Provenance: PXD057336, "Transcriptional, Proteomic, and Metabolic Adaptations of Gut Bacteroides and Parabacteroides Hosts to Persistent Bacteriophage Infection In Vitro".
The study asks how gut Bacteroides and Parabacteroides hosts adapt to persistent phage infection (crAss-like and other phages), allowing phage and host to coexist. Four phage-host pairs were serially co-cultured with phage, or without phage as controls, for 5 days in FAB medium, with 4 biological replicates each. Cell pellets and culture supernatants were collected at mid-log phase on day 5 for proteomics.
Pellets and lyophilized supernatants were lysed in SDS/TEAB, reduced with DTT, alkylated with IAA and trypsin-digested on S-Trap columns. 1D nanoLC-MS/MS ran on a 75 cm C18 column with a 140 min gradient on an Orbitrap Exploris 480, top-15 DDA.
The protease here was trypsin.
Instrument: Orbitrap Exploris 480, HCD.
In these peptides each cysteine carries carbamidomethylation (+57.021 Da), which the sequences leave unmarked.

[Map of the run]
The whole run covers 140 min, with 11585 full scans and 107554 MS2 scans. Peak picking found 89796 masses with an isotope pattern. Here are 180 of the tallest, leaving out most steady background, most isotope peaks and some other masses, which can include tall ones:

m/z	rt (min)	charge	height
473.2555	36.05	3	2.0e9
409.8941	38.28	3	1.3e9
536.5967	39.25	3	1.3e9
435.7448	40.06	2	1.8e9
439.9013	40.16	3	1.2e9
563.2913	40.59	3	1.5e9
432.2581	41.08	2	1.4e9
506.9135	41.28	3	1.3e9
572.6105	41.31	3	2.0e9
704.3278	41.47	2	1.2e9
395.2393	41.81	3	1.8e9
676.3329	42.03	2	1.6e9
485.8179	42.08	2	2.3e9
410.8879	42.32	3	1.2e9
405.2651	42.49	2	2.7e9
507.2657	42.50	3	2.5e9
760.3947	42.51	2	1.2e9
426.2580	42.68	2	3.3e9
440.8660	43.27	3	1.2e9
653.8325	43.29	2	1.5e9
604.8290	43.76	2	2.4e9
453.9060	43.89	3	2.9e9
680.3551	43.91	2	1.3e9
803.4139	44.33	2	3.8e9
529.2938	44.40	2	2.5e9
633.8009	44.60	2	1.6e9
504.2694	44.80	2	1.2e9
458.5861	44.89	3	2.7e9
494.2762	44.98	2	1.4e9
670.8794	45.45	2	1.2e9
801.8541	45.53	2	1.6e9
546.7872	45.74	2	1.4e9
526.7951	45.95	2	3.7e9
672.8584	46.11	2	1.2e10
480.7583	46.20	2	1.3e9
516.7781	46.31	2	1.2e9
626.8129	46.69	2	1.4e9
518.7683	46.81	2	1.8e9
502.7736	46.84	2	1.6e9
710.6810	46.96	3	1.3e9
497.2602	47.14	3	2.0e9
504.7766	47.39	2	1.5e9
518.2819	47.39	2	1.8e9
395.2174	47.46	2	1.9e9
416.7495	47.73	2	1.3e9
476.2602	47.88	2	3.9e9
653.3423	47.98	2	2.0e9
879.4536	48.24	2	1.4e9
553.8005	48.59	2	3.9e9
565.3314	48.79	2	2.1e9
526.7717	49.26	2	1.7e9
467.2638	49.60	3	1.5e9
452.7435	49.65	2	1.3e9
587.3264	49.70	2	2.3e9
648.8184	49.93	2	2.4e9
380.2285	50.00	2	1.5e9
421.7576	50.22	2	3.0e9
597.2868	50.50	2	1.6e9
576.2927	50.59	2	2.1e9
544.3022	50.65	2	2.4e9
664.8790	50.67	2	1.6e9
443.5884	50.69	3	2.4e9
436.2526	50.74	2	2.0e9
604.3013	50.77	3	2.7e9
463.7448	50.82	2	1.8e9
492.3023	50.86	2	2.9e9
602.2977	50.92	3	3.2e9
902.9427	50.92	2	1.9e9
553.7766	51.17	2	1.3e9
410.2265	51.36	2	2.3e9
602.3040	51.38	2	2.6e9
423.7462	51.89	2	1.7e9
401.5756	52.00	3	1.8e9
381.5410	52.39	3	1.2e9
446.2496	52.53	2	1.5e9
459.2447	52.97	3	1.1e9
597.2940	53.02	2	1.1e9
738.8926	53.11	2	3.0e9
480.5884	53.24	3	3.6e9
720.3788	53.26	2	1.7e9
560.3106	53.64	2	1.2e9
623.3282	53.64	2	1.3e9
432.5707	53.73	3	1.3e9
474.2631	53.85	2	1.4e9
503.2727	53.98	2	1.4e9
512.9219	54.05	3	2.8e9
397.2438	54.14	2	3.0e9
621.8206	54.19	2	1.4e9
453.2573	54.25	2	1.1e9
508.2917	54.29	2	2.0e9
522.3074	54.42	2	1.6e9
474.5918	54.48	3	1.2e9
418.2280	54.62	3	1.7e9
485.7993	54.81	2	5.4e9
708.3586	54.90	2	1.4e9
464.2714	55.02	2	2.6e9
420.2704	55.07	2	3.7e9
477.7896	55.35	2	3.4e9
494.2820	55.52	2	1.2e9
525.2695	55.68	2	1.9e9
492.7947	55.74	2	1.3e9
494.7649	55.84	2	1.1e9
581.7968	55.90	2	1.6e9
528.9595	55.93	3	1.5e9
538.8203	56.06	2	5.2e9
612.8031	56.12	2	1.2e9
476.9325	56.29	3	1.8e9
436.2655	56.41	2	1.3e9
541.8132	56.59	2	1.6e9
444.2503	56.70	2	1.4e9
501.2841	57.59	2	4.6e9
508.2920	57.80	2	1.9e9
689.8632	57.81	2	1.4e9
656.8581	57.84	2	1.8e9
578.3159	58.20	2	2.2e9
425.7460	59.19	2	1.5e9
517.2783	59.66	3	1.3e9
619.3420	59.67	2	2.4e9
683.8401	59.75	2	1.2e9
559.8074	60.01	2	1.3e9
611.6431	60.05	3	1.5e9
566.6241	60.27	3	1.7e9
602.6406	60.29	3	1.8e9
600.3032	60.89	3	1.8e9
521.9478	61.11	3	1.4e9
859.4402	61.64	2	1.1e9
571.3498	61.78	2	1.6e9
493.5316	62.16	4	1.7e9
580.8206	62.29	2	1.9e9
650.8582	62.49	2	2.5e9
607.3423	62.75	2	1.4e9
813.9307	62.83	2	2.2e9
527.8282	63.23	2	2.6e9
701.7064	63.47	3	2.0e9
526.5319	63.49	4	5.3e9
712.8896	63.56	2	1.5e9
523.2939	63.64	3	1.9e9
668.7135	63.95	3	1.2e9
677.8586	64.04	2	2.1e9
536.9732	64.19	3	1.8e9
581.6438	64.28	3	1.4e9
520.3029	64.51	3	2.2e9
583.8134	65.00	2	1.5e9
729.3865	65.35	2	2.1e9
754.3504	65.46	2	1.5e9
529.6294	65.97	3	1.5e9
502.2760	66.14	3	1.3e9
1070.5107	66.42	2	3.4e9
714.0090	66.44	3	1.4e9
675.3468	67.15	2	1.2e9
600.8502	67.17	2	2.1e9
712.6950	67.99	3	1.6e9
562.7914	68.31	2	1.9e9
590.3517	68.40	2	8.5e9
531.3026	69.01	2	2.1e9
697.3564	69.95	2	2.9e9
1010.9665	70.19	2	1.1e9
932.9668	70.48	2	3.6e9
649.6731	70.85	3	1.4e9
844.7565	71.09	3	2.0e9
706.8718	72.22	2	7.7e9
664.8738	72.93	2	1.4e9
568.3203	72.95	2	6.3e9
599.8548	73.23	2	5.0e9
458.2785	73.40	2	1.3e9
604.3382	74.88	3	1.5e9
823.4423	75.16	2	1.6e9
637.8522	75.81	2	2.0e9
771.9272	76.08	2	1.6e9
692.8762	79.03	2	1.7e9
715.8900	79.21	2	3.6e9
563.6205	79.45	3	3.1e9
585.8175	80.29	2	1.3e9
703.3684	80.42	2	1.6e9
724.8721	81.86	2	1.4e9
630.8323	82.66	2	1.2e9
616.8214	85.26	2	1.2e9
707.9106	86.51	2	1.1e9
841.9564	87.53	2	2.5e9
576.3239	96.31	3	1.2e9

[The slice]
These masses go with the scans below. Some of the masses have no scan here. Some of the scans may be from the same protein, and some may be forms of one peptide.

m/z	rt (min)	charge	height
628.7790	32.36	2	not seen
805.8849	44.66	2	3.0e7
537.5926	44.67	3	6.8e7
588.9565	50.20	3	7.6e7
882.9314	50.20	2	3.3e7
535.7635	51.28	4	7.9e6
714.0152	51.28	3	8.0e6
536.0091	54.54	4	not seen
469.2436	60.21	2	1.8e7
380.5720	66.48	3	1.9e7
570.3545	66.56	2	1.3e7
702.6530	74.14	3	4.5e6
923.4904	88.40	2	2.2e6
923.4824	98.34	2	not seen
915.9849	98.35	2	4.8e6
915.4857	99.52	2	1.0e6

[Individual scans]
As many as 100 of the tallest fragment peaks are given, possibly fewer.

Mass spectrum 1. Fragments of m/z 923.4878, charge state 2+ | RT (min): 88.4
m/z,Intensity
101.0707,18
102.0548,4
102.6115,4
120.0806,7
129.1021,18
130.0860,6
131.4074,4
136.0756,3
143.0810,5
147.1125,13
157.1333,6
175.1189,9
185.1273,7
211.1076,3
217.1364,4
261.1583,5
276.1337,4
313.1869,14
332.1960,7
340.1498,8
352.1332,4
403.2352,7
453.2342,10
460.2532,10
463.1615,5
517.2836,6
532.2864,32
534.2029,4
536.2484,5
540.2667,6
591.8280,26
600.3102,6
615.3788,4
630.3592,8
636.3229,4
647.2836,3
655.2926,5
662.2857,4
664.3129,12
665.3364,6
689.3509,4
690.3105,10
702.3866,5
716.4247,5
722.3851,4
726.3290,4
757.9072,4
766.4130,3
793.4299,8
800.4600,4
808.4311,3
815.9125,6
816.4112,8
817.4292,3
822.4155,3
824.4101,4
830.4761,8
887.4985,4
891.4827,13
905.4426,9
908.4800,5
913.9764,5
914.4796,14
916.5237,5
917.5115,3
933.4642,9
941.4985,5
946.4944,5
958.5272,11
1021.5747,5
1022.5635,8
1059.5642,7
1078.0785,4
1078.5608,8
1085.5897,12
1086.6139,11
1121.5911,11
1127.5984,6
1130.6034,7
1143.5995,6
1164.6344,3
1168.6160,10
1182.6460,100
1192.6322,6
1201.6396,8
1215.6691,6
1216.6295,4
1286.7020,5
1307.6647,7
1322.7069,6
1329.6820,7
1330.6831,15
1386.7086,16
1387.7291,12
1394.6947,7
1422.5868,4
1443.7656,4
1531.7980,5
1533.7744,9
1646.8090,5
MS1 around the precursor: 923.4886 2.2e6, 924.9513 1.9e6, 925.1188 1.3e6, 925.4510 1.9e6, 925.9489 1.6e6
Best hit: ALQFGM[Oxidation]PPTSGIGIGIDR
ID confidence: very likely, 90%
Ion assignments: Q immonium = 101.0707 | F immonium = 120.0806 | a2 = 157.1333 | y1 = 175.1189 | b2 = 185.1273 | b3 = 313.1869 | internal FGM[Oxidation] = 352.1332 | y3 = 403.2352 | b4 = 460.2532 | b5 = 517.2836 | y12++ = 591.8280 | b6-CH4SO = 600.3102 | y6 = 630.3592 | b6-NH3 = 647.2836 | b6 = 664.3129 | y13++ = 665.3364 | y8 = 800.4600 | y16-H2O++ = 822.4155 | y9 = 887.4985 | prec-CH4SO++ = 891.4827 | prec-H2O++ = 914.4796 | y11 = 1085.5897 | y12-H2O = 1164.6344 | y12 = 1182.6460 | y14-CH4SO = 1322.7069 | y13 = 1329.6820 | b14 = 1386.7086 | y15 = 1533.7744

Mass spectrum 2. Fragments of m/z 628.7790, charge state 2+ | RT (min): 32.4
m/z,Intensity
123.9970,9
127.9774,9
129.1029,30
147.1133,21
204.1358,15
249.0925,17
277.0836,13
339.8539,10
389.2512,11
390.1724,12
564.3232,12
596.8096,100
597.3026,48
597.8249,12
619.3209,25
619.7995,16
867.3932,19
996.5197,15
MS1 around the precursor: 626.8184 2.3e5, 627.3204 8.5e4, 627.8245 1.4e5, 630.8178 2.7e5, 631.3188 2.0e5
Best hit: M[Oxidation]EIDDTM[Oxidation]GKGK
ID confidence: near certain, 99%
Ion assignments: y1-H2O = 129.1029 | y1 = 147.1133 | y2 = 204.1358 | a2 = 249.0925 | b2 = 277.0836 | y4 = 389.2512 | b3 = 390.1724 | y6-H2O = 619.3209 | y8 = 867.3932

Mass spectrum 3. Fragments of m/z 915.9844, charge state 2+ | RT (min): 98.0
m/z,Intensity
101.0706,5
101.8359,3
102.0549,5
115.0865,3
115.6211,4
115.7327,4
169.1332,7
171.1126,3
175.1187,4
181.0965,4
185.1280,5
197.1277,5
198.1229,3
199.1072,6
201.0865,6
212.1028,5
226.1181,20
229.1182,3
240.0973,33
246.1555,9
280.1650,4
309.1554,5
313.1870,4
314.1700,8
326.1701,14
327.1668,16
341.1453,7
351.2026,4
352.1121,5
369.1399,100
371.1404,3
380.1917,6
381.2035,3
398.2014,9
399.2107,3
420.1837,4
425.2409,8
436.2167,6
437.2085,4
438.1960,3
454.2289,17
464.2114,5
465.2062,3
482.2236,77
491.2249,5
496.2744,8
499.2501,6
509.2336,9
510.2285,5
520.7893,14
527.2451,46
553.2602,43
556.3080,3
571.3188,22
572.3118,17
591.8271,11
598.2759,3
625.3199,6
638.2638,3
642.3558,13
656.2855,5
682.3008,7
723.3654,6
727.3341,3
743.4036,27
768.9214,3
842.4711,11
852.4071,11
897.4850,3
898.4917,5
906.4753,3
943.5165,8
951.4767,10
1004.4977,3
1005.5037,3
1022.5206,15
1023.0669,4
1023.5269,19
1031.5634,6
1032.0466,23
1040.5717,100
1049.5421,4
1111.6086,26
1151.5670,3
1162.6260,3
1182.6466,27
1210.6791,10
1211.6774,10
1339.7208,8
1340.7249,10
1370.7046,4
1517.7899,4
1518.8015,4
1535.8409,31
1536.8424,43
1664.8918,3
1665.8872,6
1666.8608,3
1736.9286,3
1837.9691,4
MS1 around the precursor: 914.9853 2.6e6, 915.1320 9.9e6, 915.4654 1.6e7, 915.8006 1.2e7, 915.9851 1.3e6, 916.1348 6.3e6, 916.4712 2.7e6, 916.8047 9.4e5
Best hit: no confident match

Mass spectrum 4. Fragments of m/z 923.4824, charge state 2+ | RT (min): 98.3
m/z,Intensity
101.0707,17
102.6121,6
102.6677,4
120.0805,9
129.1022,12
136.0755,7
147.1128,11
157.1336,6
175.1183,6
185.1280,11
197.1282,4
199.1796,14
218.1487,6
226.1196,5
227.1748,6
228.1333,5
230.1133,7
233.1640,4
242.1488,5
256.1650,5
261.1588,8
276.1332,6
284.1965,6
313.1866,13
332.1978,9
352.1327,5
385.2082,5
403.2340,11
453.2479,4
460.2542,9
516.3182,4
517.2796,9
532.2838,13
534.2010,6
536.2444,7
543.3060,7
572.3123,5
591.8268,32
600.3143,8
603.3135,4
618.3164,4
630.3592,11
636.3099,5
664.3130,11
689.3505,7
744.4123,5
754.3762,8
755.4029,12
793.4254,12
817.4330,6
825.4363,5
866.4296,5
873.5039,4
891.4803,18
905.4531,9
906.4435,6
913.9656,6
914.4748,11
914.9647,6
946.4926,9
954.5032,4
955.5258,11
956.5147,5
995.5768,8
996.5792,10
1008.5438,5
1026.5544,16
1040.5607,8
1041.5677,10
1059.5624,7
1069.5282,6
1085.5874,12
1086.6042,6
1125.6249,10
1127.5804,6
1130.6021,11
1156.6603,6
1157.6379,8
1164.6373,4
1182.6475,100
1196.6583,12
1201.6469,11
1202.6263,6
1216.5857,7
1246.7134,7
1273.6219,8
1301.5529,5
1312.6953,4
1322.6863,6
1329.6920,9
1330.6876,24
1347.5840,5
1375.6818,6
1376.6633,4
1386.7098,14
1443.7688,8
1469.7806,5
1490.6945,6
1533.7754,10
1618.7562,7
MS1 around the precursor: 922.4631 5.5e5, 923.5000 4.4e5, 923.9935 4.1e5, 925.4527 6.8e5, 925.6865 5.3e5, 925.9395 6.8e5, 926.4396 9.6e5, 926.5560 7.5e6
Same precursor as scan 1, but 10 min later. The peaks in common include that scan's y1, y3, y6, y11, y12, y12++, y13 and y15.
Best hit: ALQFGM[Oxidation]PPTSGIGIGIDR
ID confidence: near certain, 98%
Ion assignments: Q immonium = 101.0707 | F immonium = 120.0805 | a2 = 157.1336 | y1 = 175.1183 | b2 = 185.1280 | internal GIG = 228.1333 | internal IGI = 284.1965 | b3 = 313.1866 | internal FGM[Oxidation] = 352.1327 | y3 = 403.2340 | b4 = 460.2542 | b5 = 517.2796 | y11++ = 543.3060 | y12++ = 591.8268 | b6-CH4SO = 600.3143 | y6 = 630.3592 | b6 = 664.3130 | prec-CH4SO++ = 891.4803 | prec-H2O++ = 914.4748 | prec-NH3++ = 914.9647 | y11 = 1085.5874 | y12-H2O = 1164.6373 | y12 = 1182.6475 | b12 = 1216.5857 | b13 = 1273.6219 | y13 = 1329.6920 | b14 = 1386.7098 | y15-CH4SO = 1469.7806 | y15 = 1533.7754

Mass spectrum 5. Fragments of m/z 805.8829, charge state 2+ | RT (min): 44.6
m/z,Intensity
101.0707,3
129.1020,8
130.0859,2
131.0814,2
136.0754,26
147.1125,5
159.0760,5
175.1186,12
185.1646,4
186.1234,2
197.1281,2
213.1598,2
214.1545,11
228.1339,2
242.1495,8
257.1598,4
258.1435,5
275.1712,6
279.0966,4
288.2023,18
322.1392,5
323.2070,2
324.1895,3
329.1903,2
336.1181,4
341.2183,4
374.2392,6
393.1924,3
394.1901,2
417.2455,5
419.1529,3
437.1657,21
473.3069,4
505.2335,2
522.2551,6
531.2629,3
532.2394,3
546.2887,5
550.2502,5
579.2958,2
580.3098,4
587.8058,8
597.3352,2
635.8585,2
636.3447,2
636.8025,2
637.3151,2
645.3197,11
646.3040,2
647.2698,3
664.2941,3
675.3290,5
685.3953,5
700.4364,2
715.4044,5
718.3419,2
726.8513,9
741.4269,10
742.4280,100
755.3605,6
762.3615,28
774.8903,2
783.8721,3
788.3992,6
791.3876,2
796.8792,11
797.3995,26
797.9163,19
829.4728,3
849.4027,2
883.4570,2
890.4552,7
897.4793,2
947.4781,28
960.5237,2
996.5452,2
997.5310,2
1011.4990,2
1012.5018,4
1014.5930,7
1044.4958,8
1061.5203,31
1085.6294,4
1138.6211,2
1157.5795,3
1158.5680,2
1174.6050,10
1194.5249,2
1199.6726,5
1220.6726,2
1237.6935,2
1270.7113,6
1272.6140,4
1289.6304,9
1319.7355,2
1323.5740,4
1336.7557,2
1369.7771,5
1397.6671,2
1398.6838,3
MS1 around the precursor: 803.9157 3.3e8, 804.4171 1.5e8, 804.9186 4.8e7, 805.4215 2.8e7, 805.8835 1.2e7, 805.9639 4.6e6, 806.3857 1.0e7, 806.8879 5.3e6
Best hit: TGYDLNGKSEEEIR
ID confidence: near certain, 99%
Ion assignments: a2 = 131.0814 | Y immonium = 136.0754 | b2 = 159.0760 | y1 = 175.1186 | internal GK = 186.1234 | internal LN = 228.1339 | internal YD = 279.0966 | y2 = 288.2023 | b3 = 322.1392 | internal GYD = 336.1181 | y3 = 417.2455 | b4-H2O = 419.1529 | b4 = 437.1657 | y9-H2O++ = 522.2551 | y9++ = 531.2629 | b5-H2O = 532.2394 | y4 = 546.2887 | b5 = 550.2502 | y10-NH3++ = 579.2958 | y10++ = 587.8058 | y11-NH3++ = 636.8025 | y11++ = 645.3197 | b6-NH3 = 647.2698 | b6 = 664.2941 | y5 = 675.3290 | y12-NH3++ = 718.3419 | y12++ = 726.8513 | y13++ = 755.3605 | y6 = 762.3615 | prec-H2O++ = 796.8792 | b8 = 849.4027 | y7 = 890.4552 | y8 = 947.4781 | y9-NH3 = 1044.4958 | y9 = 1061.5203 | y10-NH3 = 1157.5795 | y10 = 1174.6050 | b11 = 1194.5249 | y11-NH3 = 1272.6140 | y11 = 1289.6304 | b12 = 1323.5740
Apparently also in the isolation window: QIVANAGKEGAVVVQK/2 at m/z 805.96, with y1 = 147.1125 | b2 = 242.1495 | y2 = 275.1712 | b3 = 341.2183 | y3 = 374.2392 | y4 = 473.3069 | b6 = 597.3352 | y7 = 700.4364 | y8 = 829.4728 | y10 = 1014.5930 | y11 = 1085.6294 | b12 = 1138.6211 | y12 = 1199.6726 | b13 = 1237.6935 | y13 = 1270.7113 | b14 = 1336.7557 | y14 = 1369.7771

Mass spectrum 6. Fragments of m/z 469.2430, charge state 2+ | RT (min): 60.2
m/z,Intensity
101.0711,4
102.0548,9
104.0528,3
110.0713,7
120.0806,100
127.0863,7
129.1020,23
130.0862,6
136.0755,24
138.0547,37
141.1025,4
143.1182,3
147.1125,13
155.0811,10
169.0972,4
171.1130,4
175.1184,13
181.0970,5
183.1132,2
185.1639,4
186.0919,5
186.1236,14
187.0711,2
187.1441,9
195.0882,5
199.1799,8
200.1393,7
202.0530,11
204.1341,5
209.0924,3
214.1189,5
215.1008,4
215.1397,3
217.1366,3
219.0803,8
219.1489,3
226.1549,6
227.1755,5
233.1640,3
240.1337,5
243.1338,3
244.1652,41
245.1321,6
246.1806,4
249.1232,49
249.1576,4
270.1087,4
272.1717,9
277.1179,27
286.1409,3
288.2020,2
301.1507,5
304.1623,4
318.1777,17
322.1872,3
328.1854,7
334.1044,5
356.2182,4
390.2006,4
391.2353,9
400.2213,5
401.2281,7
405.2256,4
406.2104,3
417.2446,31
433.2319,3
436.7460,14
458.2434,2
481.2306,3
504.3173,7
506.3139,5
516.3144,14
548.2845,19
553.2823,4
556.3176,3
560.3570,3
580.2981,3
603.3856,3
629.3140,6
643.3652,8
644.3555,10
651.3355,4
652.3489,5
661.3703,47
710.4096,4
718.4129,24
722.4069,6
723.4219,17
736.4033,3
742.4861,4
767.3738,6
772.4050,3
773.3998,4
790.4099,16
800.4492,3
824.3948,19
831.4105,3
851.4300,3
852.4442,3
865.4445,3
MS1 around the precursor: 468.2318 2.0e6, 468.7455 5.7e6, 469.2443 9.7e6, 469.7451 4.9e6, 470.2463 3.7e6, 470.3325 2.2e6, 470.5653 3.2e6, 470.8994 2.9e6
Best hit: FELMVNGK
ID confidence: near certain, 99%
Ion assignments: E immonium = 102.0548 | M immonium = 104.0528 | F immonium = 120.0806 | y1-H2O = 129.1020 | y1-NH3 = 130.0862 | y1 = 147.1125 | y2-H2O = 186.1236 | y2 = 204.1341 | a2 = 249.1232 | b2 = 277.1179 | y3-NH3 = 301.1507 | y3 = 318.1777 | b3 = 390.2006 | y4-NH3 = 400.2213 | y4 = 417.2446 | internal LMVN = 458.2434 | y5 = 548.2845 | y6 = 661.3703 | y7-H2O = 772.4050 | y7 = 790.4099
Apparently also in the isolation window: AM[Oxidation]DVLFPK/2 at m/z 468.75, with b2 = 219.0803 | y2 = 244.1652 | b3 = 334.1044 | y3 = 391.2353 | y4 = 504.3173 | y5 = 603.3856 | y6 = 718.4129 | y7 = 865.4445

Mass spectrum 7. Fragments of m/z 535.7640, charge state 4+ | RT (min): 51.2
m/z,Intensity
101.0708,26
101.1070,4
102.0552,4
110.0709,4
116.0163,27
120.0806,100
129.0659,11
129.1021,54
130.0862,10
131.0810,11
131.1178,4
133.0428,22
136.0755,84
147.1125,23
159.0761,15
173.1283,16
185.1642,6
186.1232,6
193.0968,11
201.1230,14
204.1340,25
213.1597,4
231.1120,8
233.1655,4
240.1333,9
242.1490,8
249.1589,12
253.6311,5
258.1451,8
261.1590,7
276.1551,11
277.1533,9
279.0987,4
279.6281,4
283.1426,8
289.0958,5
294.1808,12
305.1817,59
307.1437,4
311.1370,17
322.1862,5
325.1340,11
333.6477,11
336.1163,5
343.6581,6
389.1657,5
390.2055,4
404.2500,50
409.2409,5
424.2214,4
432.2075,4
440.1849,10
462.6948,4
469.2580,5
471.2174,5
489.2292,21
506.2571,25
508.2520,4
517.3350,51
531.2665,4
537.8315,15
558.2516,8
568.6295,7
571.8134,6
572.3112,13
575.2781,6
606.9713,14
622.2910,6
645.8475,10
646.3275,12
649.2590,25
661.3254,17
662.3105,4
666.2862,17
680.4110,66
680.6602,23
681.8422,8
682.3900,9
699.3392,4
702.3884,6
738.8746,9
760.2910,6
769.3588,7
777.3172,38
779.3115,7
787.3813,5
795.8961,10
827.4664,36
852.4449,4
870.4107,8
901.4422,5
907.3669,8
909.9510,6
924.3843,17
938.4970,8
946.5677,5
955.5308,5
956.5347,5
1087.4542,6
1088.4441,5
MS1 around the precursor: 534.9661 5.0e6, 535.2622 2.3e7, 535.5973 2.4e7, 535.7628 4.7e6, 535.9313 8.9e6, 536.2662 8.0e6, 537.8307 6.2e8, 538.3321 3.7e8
Against scan 5, the neutral mass is about 529.28 Da heavier. Shared peaks include that scan's b2. Moved by the same mass, divided by the ion's charge: scan 5's y9++ to 795.8961 (y13++ here), y10++ to 852.4449 (y14++ here), y11++ to 909.9510 (y15++ here).
Best hit: TGYDLNGKSEEEIRQICK
ID confidence: near certain, 99%
Ion assignments: Q immonium = 101.0708 | K immonium = 101.1070 | E immonium = 102.0552 | y1-H2O = 129.1021 | y1-NH3 = 130.0862 | a2 = 131.0810 | C(cam) immonium = 133.0428 | Y immonium = 136.0755 | y1 = 147.1125 | b2 = 159.0761 | y2 = 307.1437 | y6++ = 409.2409 | prec-H2O++++ = 531.2665 | y14+++ = 568.6295 | y15+++ = 606.9713 | y10++ = 646.3275 | y16+++ = 661.3254 | y12++ = 738.8746 | y13-NH3++ = 787.3813 | y13++ = 795.8961 | y14++ = 852.4449 | y15-NH3++ = 901.4422 | y15++ = 909.9510
Apparently also in the isolation window: KESSGCQFYIVTGK/3 at m/z 535.26, with y2 = 204.1340 | b2 = 258.1451 | y3 = 305.1817 | y4 = 404.2500 | b4 = 432.2075 | b5 = 489.2292 | y5 = 517.3350 | b6 = 649.2590 | b7 = 777.3172 | y7 = 827.4664 | b8 = 924.3843 | b9 = 1087.4542

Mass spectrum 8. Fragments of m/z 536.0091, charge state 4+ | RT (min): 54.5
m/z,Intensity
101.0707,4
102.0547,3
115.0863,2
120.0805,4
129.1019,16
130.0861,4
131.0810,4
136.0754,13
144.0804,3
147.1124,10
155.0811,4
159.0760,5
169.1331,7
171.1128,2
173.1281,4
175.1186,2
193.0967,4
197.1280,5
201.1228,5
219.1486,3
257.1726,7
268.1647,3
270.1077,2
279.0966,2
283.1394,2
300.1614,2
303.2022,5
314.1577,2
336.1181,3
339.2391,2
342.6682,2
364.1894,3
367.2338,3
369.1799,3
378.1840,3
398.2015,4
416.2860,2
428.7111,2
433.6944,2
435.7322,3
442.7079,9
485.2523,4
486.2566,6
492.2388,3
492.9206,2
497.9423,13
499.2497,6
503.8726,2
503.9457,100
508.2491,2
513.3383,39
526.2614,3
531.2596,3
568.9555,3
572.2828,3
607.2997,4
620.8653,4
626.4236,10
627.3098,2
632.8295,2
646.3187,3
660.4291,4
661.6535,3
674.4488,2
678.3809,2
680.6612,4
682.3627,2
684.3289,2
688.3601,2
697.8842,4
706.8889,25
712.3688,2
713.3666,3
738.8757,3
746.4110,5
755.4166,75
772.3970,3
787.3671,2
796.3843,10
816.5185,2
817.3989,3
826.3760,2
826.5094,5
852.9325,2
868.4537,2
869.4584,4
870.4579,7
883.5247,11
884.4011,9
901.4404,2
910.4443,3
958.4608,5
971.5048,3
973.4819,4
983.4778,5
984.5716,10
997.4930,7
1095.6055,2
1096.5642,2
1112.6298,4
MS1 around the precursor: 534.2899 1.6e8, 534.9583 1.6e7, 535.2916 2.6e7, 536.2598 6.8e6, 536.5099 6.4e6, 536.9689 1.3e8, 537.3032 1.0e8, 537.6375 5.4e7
Against scan 7, the neutral mass is about 0.98 Da heavier. The peaks in common include scan 7's b2, y1, y10++ and y12++. Moved by the same mass, divided by the ion's charge: that scan's y13++ to 796.3843, y14++ to 852.9325, y14+++ to 568.9555, y15++ to 910.4443, y15+++ to 607.2997.
Best hit: TGYDLN[Deamidated]GKSEEEIRQICK
ID confidence: very likely, 90%
Ion assignments: Q immonium = 101.0707 | E immonium = 102.0547 | y1-H2O = 129.1019 | y1-NH3 = 130.0861 | a2 = 131.0810 | Y immonium = 136.0754 | y1 = 147.1124 | b2 = 159.0760 | y12+++ = 492.9206 | y13+++ = 531.2596 | y14+++ = 568.9555 | y15+++ = 607.2997 | y10++ = 646.3187 | y16+++ = 661.6535 | y17+++ = 680.6612 | y12++ = 738.8757 | y13++ = 796.3843 | y14++ = 852.9325 | y15-H2O++ = 901.4404 | y15++ = 910.4443

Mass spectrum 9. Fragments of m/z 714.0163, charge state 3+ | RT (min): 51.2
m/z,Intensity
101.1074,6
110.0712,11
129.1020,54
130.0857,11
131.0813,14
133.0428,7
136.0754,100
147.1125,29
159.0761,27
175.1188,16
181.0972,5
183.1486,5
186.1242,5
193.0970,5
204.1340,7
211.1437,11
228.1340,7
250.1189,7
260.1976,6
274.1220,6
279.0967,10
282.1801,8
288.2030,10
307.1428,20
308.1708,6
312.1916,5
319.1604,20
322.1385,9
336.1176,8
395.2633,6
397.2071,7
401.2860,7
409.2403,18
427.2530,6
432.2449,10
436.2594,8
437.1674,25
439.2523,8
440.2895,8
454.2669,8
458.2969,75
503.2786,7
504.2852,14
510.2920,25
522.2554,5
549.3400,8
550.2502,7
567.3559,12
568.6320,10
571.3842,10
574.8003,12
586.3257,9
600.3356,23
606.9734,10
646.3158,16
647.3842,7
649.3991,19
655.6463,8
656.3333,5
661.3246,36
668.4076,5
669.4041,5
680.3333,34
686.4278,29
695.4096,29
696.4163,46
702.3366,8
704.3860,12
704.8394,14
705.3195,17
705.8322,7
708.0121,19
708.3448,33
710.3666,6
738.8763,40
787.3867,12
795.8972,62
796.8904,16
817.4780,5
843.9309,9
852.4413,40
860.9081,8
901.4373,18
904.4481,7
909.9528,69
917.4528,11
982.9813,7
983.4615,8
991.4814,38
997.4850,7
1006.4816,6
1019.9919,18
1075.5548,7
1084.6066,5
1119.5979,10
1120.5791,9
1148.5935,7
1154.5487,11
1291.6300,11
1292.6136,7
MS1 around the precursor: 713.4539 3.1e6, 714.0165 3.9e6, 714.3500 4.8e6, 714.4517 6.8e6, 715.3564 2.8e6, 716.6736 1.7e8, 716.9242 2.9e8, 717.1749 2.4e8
The same neutral mass as scan 7, in a different charge state and at about the same time. The peaks in common include that scan's y6++, y10++, y12++, y13++, y14++, y15++, y15+++ and y16+++.
Best hit: TGYDLNGKSEEEIRQICK
ID confidence: near certain, 99%
Ion assignments: K immonium = 101.1074 | y1-H2O = 129.1020 | y1-NH3 = 130.0857 | a2 = 131.0813 | C(cam) immonium = 133.0428 | Y immonium = 136.0754 | y1 = 147.1125 | b2 = 159.0761 | internal GK = 186.1242 | internal LN = 228.1340 | internal IC = 274.1220 | internal YD = 279.0967 | y2 = 307.1428 | b3 = 322.1385 | internal GYD = 336.1176 | y6++ = 409.2403 | b4 = 437.1674 | a5 = 522.2554 | b5 = 550.2502 | y15+++ = 606.9734 | y10++ = 646.3158 | y16+++ = 661.3246 | y17+++ = 680.3333 | y5 = 704.3860 | prec-H2O+++ = 708.0121 | prec-NH3+++ = 708.3448 | y11++ = 710.3666 | y12++ = 738.8763 | y13-NH3++ = 787.3867 | y13++ = 795.8972 | y6 = 817.4780 | y14-NH3++ = 843.9309 | y14++ = 852.4413 | b15++ = 860.9081 | y15-NH3++ = 901.4373 | y15++ = 909.9528 | b16++ = 917.4528 | y16++ = 991.4814 | y17++ = 1019.9919 | y8 = 1075.5548 | y10 = 1291.6300

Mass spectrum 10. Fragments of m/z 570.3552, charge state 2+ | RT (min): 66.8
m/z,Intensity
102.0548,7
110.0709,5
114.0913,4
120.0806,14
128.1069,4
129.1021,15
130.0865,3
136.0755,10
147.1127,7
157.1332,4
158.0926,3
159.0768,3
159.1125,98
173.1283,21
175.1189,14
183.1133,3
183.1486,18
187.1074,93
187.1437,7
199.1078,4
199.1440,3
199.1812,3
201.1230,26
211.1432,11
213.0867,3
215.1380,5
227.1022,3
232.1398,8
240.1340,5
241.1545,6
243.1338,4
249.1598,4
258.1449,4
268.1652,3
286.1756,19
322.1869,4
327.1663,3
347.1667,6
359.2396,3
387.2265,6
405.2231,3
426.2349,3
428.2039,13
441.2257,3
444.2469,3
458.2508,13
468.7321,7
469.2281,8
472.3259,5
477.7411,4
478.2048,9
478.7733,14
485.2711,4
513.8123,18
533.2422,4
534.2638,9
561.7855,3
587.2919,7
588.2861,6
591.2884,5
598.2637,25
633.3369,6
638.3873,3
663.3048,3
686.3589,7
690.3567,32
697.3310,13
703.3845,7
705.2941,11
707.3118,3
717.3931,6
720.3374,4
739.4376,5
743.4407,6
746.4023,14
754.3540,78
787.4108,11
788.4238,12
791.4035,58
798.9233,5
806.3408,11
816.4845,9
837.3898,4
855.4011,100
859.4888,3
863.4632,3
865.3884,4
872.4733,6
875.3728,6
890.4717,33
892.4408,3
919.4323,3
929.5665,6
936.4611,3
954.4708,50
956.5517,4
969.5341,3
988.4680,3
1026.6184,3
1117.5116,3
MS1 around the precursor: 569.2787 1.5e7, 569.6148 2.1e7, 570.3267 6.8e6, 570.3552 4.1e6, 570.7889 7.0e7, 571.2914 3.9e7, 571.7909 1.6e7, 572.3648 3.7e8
Best hit: LPILDAIKEK
ID confidence: very likely, 90%
Ion assignments: E immonium = 102.0548 | y1-H2O = 129.1021 | y1-NH3 = 130.0865 | y1 = 147.1127 | a2 = 183.1486 | b2 = 211.1432 | y2-H2O = 258.1449 | y5-NH3++ = 286.1756 | y3-NH3 = 387.2265 | y9++ = 513.8123 | y7 = 816.4845 | y8 = 929.5665 | y9 = 1026.6184
Apparently also in the isolation window: RFNDGDTITVEPWR/3 at m/z 569.28, with y1 = 175.1189 | y3 = 458.2508 | b4 = 533.2422 | y4 = 587.2919 | y5 = 686.3589 | b6 = 705.2941 | y6 = 787.4108 | b7 = 806.3408 | b8 = 919.4323

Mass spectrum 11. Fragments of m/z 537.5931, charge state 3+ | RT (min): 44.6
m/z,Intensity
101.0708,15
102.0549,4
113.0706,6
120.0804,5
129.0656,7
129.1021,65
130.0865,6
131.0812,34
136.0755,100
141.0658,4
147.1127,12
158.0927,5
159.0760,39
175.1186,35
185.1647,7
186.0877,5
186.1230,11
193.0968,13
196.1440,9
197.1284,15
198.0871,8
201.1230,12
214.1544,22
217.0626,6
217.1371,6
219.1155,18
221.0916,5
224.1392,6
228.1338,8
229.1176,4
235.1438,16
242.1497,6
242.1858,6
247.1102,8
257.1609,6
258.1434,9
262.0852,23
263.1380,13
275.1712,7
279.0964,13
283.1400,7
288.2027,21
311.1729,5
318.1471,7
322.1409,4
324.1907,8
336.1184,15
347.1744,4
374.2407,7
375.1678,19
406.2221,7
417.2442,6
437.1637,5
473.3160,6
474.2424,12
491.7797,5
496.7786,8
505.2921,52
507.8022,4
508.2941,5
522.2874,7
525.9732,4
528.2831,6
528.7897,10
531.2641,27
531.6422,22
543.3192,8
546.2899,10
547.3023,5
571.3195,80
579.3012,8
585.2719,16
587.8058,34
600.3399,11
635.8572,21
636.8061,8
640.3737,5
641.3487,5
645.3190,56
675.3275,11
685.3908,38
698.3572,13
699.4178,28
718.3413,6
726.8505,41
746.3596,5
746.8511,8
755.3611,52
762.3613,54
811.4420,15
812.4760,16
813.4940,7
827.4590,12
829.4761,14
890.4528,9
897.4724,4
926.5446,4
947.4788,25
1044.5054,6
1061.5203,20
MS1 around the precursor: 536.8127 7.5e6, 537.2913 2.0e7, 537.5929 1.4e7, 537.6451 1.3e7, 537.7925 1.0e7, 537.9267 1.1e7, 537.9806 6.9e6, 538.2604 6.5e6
Same neutral mass as scan 5, at another charge and at about the same time. Recurring here: scan 5's y7, y8, y9, y9++, y10++, y11++, y12++ and y13++.
Best hit: TGYDLNGKSEEEIR
ID confidence: near certain, 99%
Ion assignments: E immonium = 102.0549 | a2 = 131.0812 | Y immonium = 136.0755 | b2-H2O = 141.0658 | y1-NH3 = 158.0927 | b2 = 159.0760 | y1 = 175.1186 | internal GK = 186.1230 | internal GY-CO = 193.0968 | internal DL-CO = 201.1230 | internal GY = 221.0916 | internal LN = 228.1338 | internal DL = 229.1176 | internal YD = 279.0964 | y2 = 288.2027 | b3 = 322.1409 | internal GYD = 336.1184 | y3 = 417.2442 | b4 = 437.1637 | y8++ = 474.2424 | y9++ = 531.2641 | y4 = 546.2899 | y10++ = 587.8058 | y11-NH3++ = 636.8061 | y11++ = 645.3190 | y5 = 675.3275 | y12-NH3++ = 718.3413 | y12++ = 726.8505 | y13-H2O++ = 746.3596 | y13-NH3++ = 746.8511 | y13++ = 755.3611 | y6 = 762.3613 | y7 = 890.4528 | y8 = 947.4788 | y9 = 1061.5203
Apparently also in the isolation window: M[Oxidation]NIKPLADR/2 at m/z 537.29, with b2 = 262.0852 | b3 = 375.1678 | y5 = 571.3195 | y6 = 699.4178 | y8 = 926.5446

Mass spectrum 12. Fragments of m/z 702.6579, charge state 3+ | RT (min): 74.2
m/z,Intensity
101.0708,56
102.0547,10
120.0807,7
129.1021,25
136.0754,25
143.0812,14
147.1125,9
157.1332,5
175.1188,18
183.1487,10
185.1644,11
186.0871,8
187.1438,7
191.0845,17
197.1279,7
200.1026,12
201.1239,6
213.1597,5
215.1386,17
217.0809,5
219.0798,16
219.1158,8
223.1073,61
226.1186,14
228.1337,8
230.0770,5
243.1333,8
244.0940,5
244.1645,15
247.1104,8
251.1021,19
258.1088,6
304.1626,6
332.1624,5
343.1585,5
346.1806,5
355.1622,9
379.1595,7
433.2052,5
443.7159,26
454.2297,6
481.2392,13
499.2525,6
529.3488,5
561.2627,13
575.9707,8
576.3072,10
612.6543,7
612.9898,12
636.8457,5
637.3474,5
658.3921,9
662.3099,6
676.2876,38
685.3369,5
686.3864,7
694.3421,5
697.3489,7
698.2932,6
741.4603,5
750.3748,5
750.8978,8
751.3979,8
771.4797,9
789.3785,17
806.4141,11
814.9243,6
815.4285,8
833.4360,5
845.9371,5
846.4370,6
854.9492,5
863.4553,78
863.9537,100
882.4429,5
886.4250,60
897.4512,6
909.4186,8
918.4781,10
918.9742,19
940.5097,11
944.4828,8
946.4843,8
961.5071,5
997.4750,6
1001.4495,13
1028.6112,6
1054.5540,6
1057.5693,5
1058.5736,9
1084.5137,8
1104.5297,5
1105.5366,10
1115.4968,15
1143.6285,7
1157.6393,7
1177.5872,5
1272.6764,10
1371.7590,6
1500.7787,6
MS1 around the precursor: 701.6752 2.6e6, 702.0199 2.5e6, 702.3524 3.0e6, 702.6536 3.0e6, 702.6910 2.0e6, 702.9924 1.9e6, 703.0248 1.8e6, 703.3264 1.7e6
Best hit: ELANAYSELNDPLDQEER
ID confidence: toss-up, 50%
Next best: ELANAYSELNDPIDQEER, toss-up, 50%
Ion assignments for the leading candidate: Q immonium = 101.0708 | a1 = 102.0547 | Y immonium = 136.0754 | y1 = 175.1188 | a2 = 215.1386 | b2 = 243.1333 | y2 = 304.1626 | internal LND = 343.1585 | y3 = 433.2052 | y7++ = 443.7159 | internal PLDQ = 454.2297 | b5-H2O = 481.2392 | b5 = 499.2525 | y4 = 561.2627 | b6 = 662.3099 | y5 = 676.2876 | y6 = 789.3785 | y7 = 886.4250 | y8 = 1001.4495 | y9 = 1115.4968
Apparently also in the isolation window: SYQPQEVEDEKIEQLLR/3 at m/z 702.02, with b2 = 251.1021 | b3 = 379.1595 | y4 = 529.3488 | y5 = 658.3921 | y8 = 1028.6112 | y9 = 1143.6285 | y10 = 1272.6764

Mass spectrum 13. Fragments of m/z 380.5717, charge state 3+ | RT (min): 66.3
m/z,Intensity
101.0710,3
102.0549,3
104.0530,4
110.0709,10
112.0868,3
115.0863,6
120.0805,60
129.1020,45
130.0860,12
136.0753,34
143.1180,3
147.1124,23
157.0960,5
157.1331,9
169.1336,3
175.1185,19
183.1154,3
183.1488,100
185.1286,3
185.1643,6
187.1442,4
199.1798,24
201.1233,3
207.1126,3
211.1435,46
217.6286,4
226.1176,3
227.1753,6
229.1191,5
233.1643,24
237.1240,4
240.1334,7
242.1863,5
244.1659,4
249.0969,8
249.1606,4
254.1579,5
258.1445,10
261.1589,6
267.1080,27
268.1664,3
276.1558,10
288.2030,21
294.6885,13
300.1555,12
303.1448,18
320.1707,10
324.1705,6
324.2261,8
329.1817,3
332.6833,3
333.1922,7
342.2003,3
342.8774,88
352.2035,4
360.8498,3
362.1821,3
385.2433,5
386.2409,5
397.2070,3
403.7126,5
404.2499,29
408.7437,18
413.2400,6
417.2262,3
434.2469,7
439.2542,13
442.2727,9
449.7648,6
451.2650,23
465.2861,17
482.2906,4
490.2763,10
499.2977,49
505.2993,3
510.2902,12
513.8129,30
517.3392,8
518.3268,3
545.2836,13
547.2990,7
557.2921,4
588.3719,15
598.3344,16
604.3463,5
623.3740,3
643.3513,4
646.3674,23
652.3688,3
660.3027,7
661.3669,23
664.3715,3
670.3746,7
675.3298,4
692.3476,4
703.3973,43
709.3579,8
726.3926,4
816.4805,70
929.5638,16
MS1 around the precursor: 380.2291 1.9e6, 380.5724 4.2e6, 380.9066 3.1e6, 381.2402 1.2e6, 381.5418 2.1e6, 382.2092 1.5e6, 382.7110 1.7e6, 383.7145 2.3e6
Same neutral mass as scan 10, in a different charge state and at about the same time. Shared peaks include scan 10's b2, y1, y7, y8 and y9++.
Best hit: LPILDAIKEK
ID confidence: near certain, 99%
Ion assignments: E immonium = 102.0549 | y1-H2O = 129.1020 | y1-NH3 = 130.0860 | y1 = 147.1124 | a2 = 183.1488 | b2 = 211.1435 | y2-H2O = 258.1445 | y2 = 276.1558 | y5++ = 294.6885 | internal LDA = 300.1555 | b3 = 324.2261 | internal ILD = 342.2003 | y9+++ = 342.8774 | y6++ = 352.2035 | y3-H2O = 386.2409 | y3 = 404.2499 | y7++ = 408.7437 | internal ILDA = 413.2400 | internal PILD = 439.2542 | y8++ = 465.2861 | y9-NH3++ = 505.2993 | internal PILDA = 510.2902 | y9++ = 513.8129 | y5 = 588.3719 | b6 = 623.3740 | y6 = 703.3973 | y7 = 816.4805 | y8 = 929.5638
Apparently also in the isolation window: YRPQFYLR/3 at m/z 381.54, with y1 = 175.1185 | y2 = 288.2030 | b2 = 320.1707 | b3 = 417.2262 | y3 = 451.2650 | b4 = 545.2836 | y4 = 598.3344 | b5 = 692.3476 | y5 = 726.3926

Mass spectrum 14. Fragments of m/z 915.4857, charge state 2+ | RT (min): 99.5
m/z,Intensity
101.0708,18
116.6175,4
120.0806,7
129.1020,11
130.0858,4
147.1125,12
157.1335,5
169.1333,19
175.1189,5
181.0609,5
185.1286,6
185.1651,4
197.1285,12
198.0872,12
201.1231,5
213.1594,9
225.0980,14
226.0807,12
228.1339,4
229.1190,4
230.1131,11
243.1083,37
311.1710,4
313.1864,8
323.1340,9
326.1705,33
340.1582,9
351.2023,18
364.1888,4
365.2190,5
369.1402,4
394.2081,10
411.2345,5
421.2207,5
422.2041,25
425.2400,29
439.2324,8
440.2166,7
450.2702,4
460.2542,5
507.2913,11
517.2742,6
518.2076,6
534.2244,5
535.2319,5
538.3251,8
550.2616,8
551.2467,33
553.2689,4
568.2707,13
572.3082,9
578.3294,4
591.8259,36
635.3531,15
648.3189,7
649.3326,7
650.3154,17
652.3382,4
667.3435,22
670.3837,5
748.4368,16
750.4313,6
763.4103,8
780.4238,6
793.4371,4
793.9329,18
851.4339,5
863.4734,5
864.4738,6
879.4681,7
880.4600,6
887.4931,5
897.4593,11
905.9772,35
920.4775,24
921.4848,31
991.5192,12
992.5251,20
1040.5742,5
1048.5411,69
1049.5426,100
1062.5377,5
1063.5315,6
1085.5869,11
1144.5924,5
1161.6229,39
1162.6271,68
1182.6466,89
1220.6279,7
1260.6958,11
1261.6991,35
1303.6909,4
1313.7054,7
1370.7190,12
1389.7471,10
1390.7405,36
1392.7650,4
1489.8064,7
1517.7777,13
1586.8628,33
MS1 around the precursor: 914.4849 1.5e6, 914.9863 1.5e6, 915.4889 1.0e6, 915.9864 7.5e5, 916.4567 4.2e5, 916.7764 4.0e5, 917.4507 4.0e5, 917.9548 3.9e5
Relative to scan 4, the neutral mass is about 15.99 Da lighter. Shared peaks include that scan's b2, b3, b4, b5, y1, y11, y12 and y12++. Shifted by that mass: that scan's b6 to 648.3189, b14 to 1370.7190, y15 to 1517.7777.
Best hit: ALQFGMPPTSGIGIGIDR
ID confidence: near certain, 99%
Ion assignments: Q immonium = 101.0708 | F immonium = 120.0806 | a2 = 157.1335 | y1 = 175.1189 | b2 = 185.1286 | b3 = 313.1864 | b4 = 460.2542 | b5 = 517.2742 | y12++ = 591.8259 | b6 = 648.3189 | y9 = 887.4931 | y11 = 1085.5869 | y12 = 1182.6466 | b14 = 1370.7190 | y15 = 1517.7777
Apparently also in the isolation window: QNPVEVIGAGDIGAGVGFK/2 at m/z 914.48, with y1 = 147.1125 | b2 = 243.1083 | b3 = 340.1582 | y3 = 351.2023 | b4 = 439.2324 | y4 = 450.2702 | y5 = 507.2913 | b5 = 568.2707 | y6 = 578.3294 | y7 = 635.3531 | b6 = 667.3435 | y8 = 748.4368 | b7 = 780.4238 | y10 = 920.4775 | y11 = 991.5192 | y12 = 1048.5411 | y13 = 1161.6229 | y14 = 1260.6958

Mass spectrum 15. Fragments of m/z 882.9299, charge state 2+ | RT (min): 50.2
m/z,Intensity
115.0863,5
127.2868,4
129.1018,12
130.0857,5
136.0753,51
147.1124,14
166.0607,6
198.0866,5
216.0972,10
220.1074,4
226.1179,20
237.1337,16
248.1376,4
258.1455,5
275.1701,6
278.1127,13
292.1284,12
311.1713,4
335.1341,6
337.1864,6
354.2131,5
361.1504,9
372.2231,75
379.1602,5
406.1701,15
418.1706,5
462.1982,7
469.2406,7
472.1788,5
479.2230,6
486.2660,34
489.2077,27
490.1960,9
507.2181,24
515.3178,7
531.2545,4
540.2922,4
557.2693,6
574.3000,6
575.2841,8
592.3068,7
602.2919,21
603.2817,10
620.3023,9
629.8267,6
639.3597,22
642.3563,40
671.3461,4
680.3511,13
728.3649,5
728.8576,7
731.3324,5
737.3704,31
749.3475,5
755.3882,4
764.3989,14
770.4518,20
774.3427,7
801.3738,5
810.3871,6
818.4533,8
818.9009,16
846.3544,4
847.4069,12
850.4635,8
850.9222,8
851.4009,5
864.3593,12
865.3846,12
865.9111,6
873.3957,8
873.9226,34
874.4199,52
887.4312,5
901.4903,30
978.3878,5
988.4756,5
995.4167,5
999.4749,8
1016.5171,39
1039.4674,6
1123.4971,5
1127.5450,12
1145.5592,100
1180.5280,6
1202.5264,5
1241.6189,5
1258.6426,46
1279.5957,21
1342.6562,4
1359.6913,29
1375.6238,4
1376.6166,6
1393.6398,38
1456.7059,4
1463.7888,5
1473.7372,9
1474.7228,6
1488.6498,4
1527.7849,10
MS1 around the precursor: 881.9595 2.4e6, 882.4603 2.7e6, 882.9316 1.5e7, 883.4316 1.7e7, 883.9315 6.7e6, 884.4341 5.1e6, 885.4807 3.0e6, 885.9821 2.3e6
Best hit: AGYNTIEDMKGVNPQK
ID confidence: near certain, 99%
Ion assignments: y1-H2O = 129.1018 | y1-NH3 = 130.0857 | Y immonium = 136.0753 | y1 = 147.1124 | internal NT-H2O = 198.0866 | internal NT = 216.0972 | internal PQ = 226.1179 | y2-NH3 = 258.1455 | y2 = 275.1701 | internal YN = 278.1127 | b3 = 292.1284 | internal VNP = 311.1713 | internal GYN = 335.1341 | y3-H2O = 354.2131 | internal YNT-H2O = 361.1504 | y3 = 372.2231 | internal YNT = 379.1602 | b4 = 406.1701 | y4-NH3 = 469.2406 | a5 = 479.2230 | y4 = 486.2660 | b5-H2O = 489.2077 | b5-NH3 = 490.1960 | b5 = 507.2181 | a6 = 592.3068 | b6-H2O = 602.2919 | b6-NH3 = 603.2817 | b6 = 620.3023 | y11++ = 629.8267 | y6 = 642.3563 | y12-H2O++ = 671.3461 | y12++ = 680.3511 | y13-H2O++ = 728.3649 | y13-NH3++ = 728.8576 | b7-H2O = 731.3324 | y13++ = 737.3704 | b7 = 749.3475 | y7 = 770.4518 | y14-NH3++ = 810.3871 | y14++ = 818.9009 | b8-H2O = 846.3544 | y15++ = 847.4069 | prec-H2O++ = 873.9226 | prec-NH3++ = 874.4199 | y8 = 901.4903 | b9-NH3 = 978.3878 | b9 = 995.4167 | y9 = 1016.5171 | b10 = 1123.4971 | y10-H2O = 1127.5450 | y10 = 1145.5592 | b11 = 1180.5280 | y11-NH3 = 1241.6189 | y11 = 1258.6426 | b12 = 1279.5957 | y12-NH3 = 1342.6562 | y12 = 1359.6913 | b13-H2O = 1375.6238 | b13-NH3 = 1376.6166 | b13 = 1393.6398 | y13-NH3 = 1456.7059 | y13 = 1473.7372

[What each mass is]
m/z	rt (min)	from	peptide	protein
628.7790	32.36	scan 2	M[Oxidation]EIDDTM[Oxidation]GKGK	lysS
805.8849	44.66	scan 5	TGYDLNGKSEEEIR	lysS
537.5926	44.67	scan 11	TGYDLNGKSEEEIR	lysS
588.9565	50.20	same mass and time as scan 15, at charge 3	AGYNTIEDMKGVNPQK	lysS
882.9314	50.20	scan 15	AGYNTIEDMKGVNPQK	lysS
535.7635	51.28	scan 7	TGYDLNGKSEEEIRQICK	lysS
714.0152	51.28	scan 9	TGYDLNGKSEEEIRQICK	lysS
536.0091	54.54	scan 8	TGYDLN[Deamidated]GKSEEEIRQICK	lysS
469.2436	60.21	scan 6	FELMVNGK	lysS
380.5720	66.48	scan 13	LPILDAIKEK	lysS
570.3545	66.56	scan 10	LPILDAIKEK	lysS
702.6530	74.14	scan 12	ELANAYSELNDPLDQEER (I or L uncertain)	lysS
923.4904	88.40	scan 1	ALQFGM[Oxidation]PPTSGIGIGIDR	lysS
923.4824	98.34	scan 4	ALQFGM[Oxidation]PPTSGIGIGIDR	lysS
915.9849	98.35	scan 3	unlabelled	-
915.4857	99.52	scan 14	ALQFGMPPTSGIGIGIDR	lysS

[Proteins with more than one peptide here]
- Scans 1, 2, 4, 5, 6, 7, 8, 9, 10, 11, 12, 13, 14 and 15: 8 peptides of Lysine--tRNA ligase (lysS, A0A414LGS5, Bacteroides intestinalis). These scans cover residues 326-353, 357-367, 411-436, 461-478 and 528-543 of its 576 residues.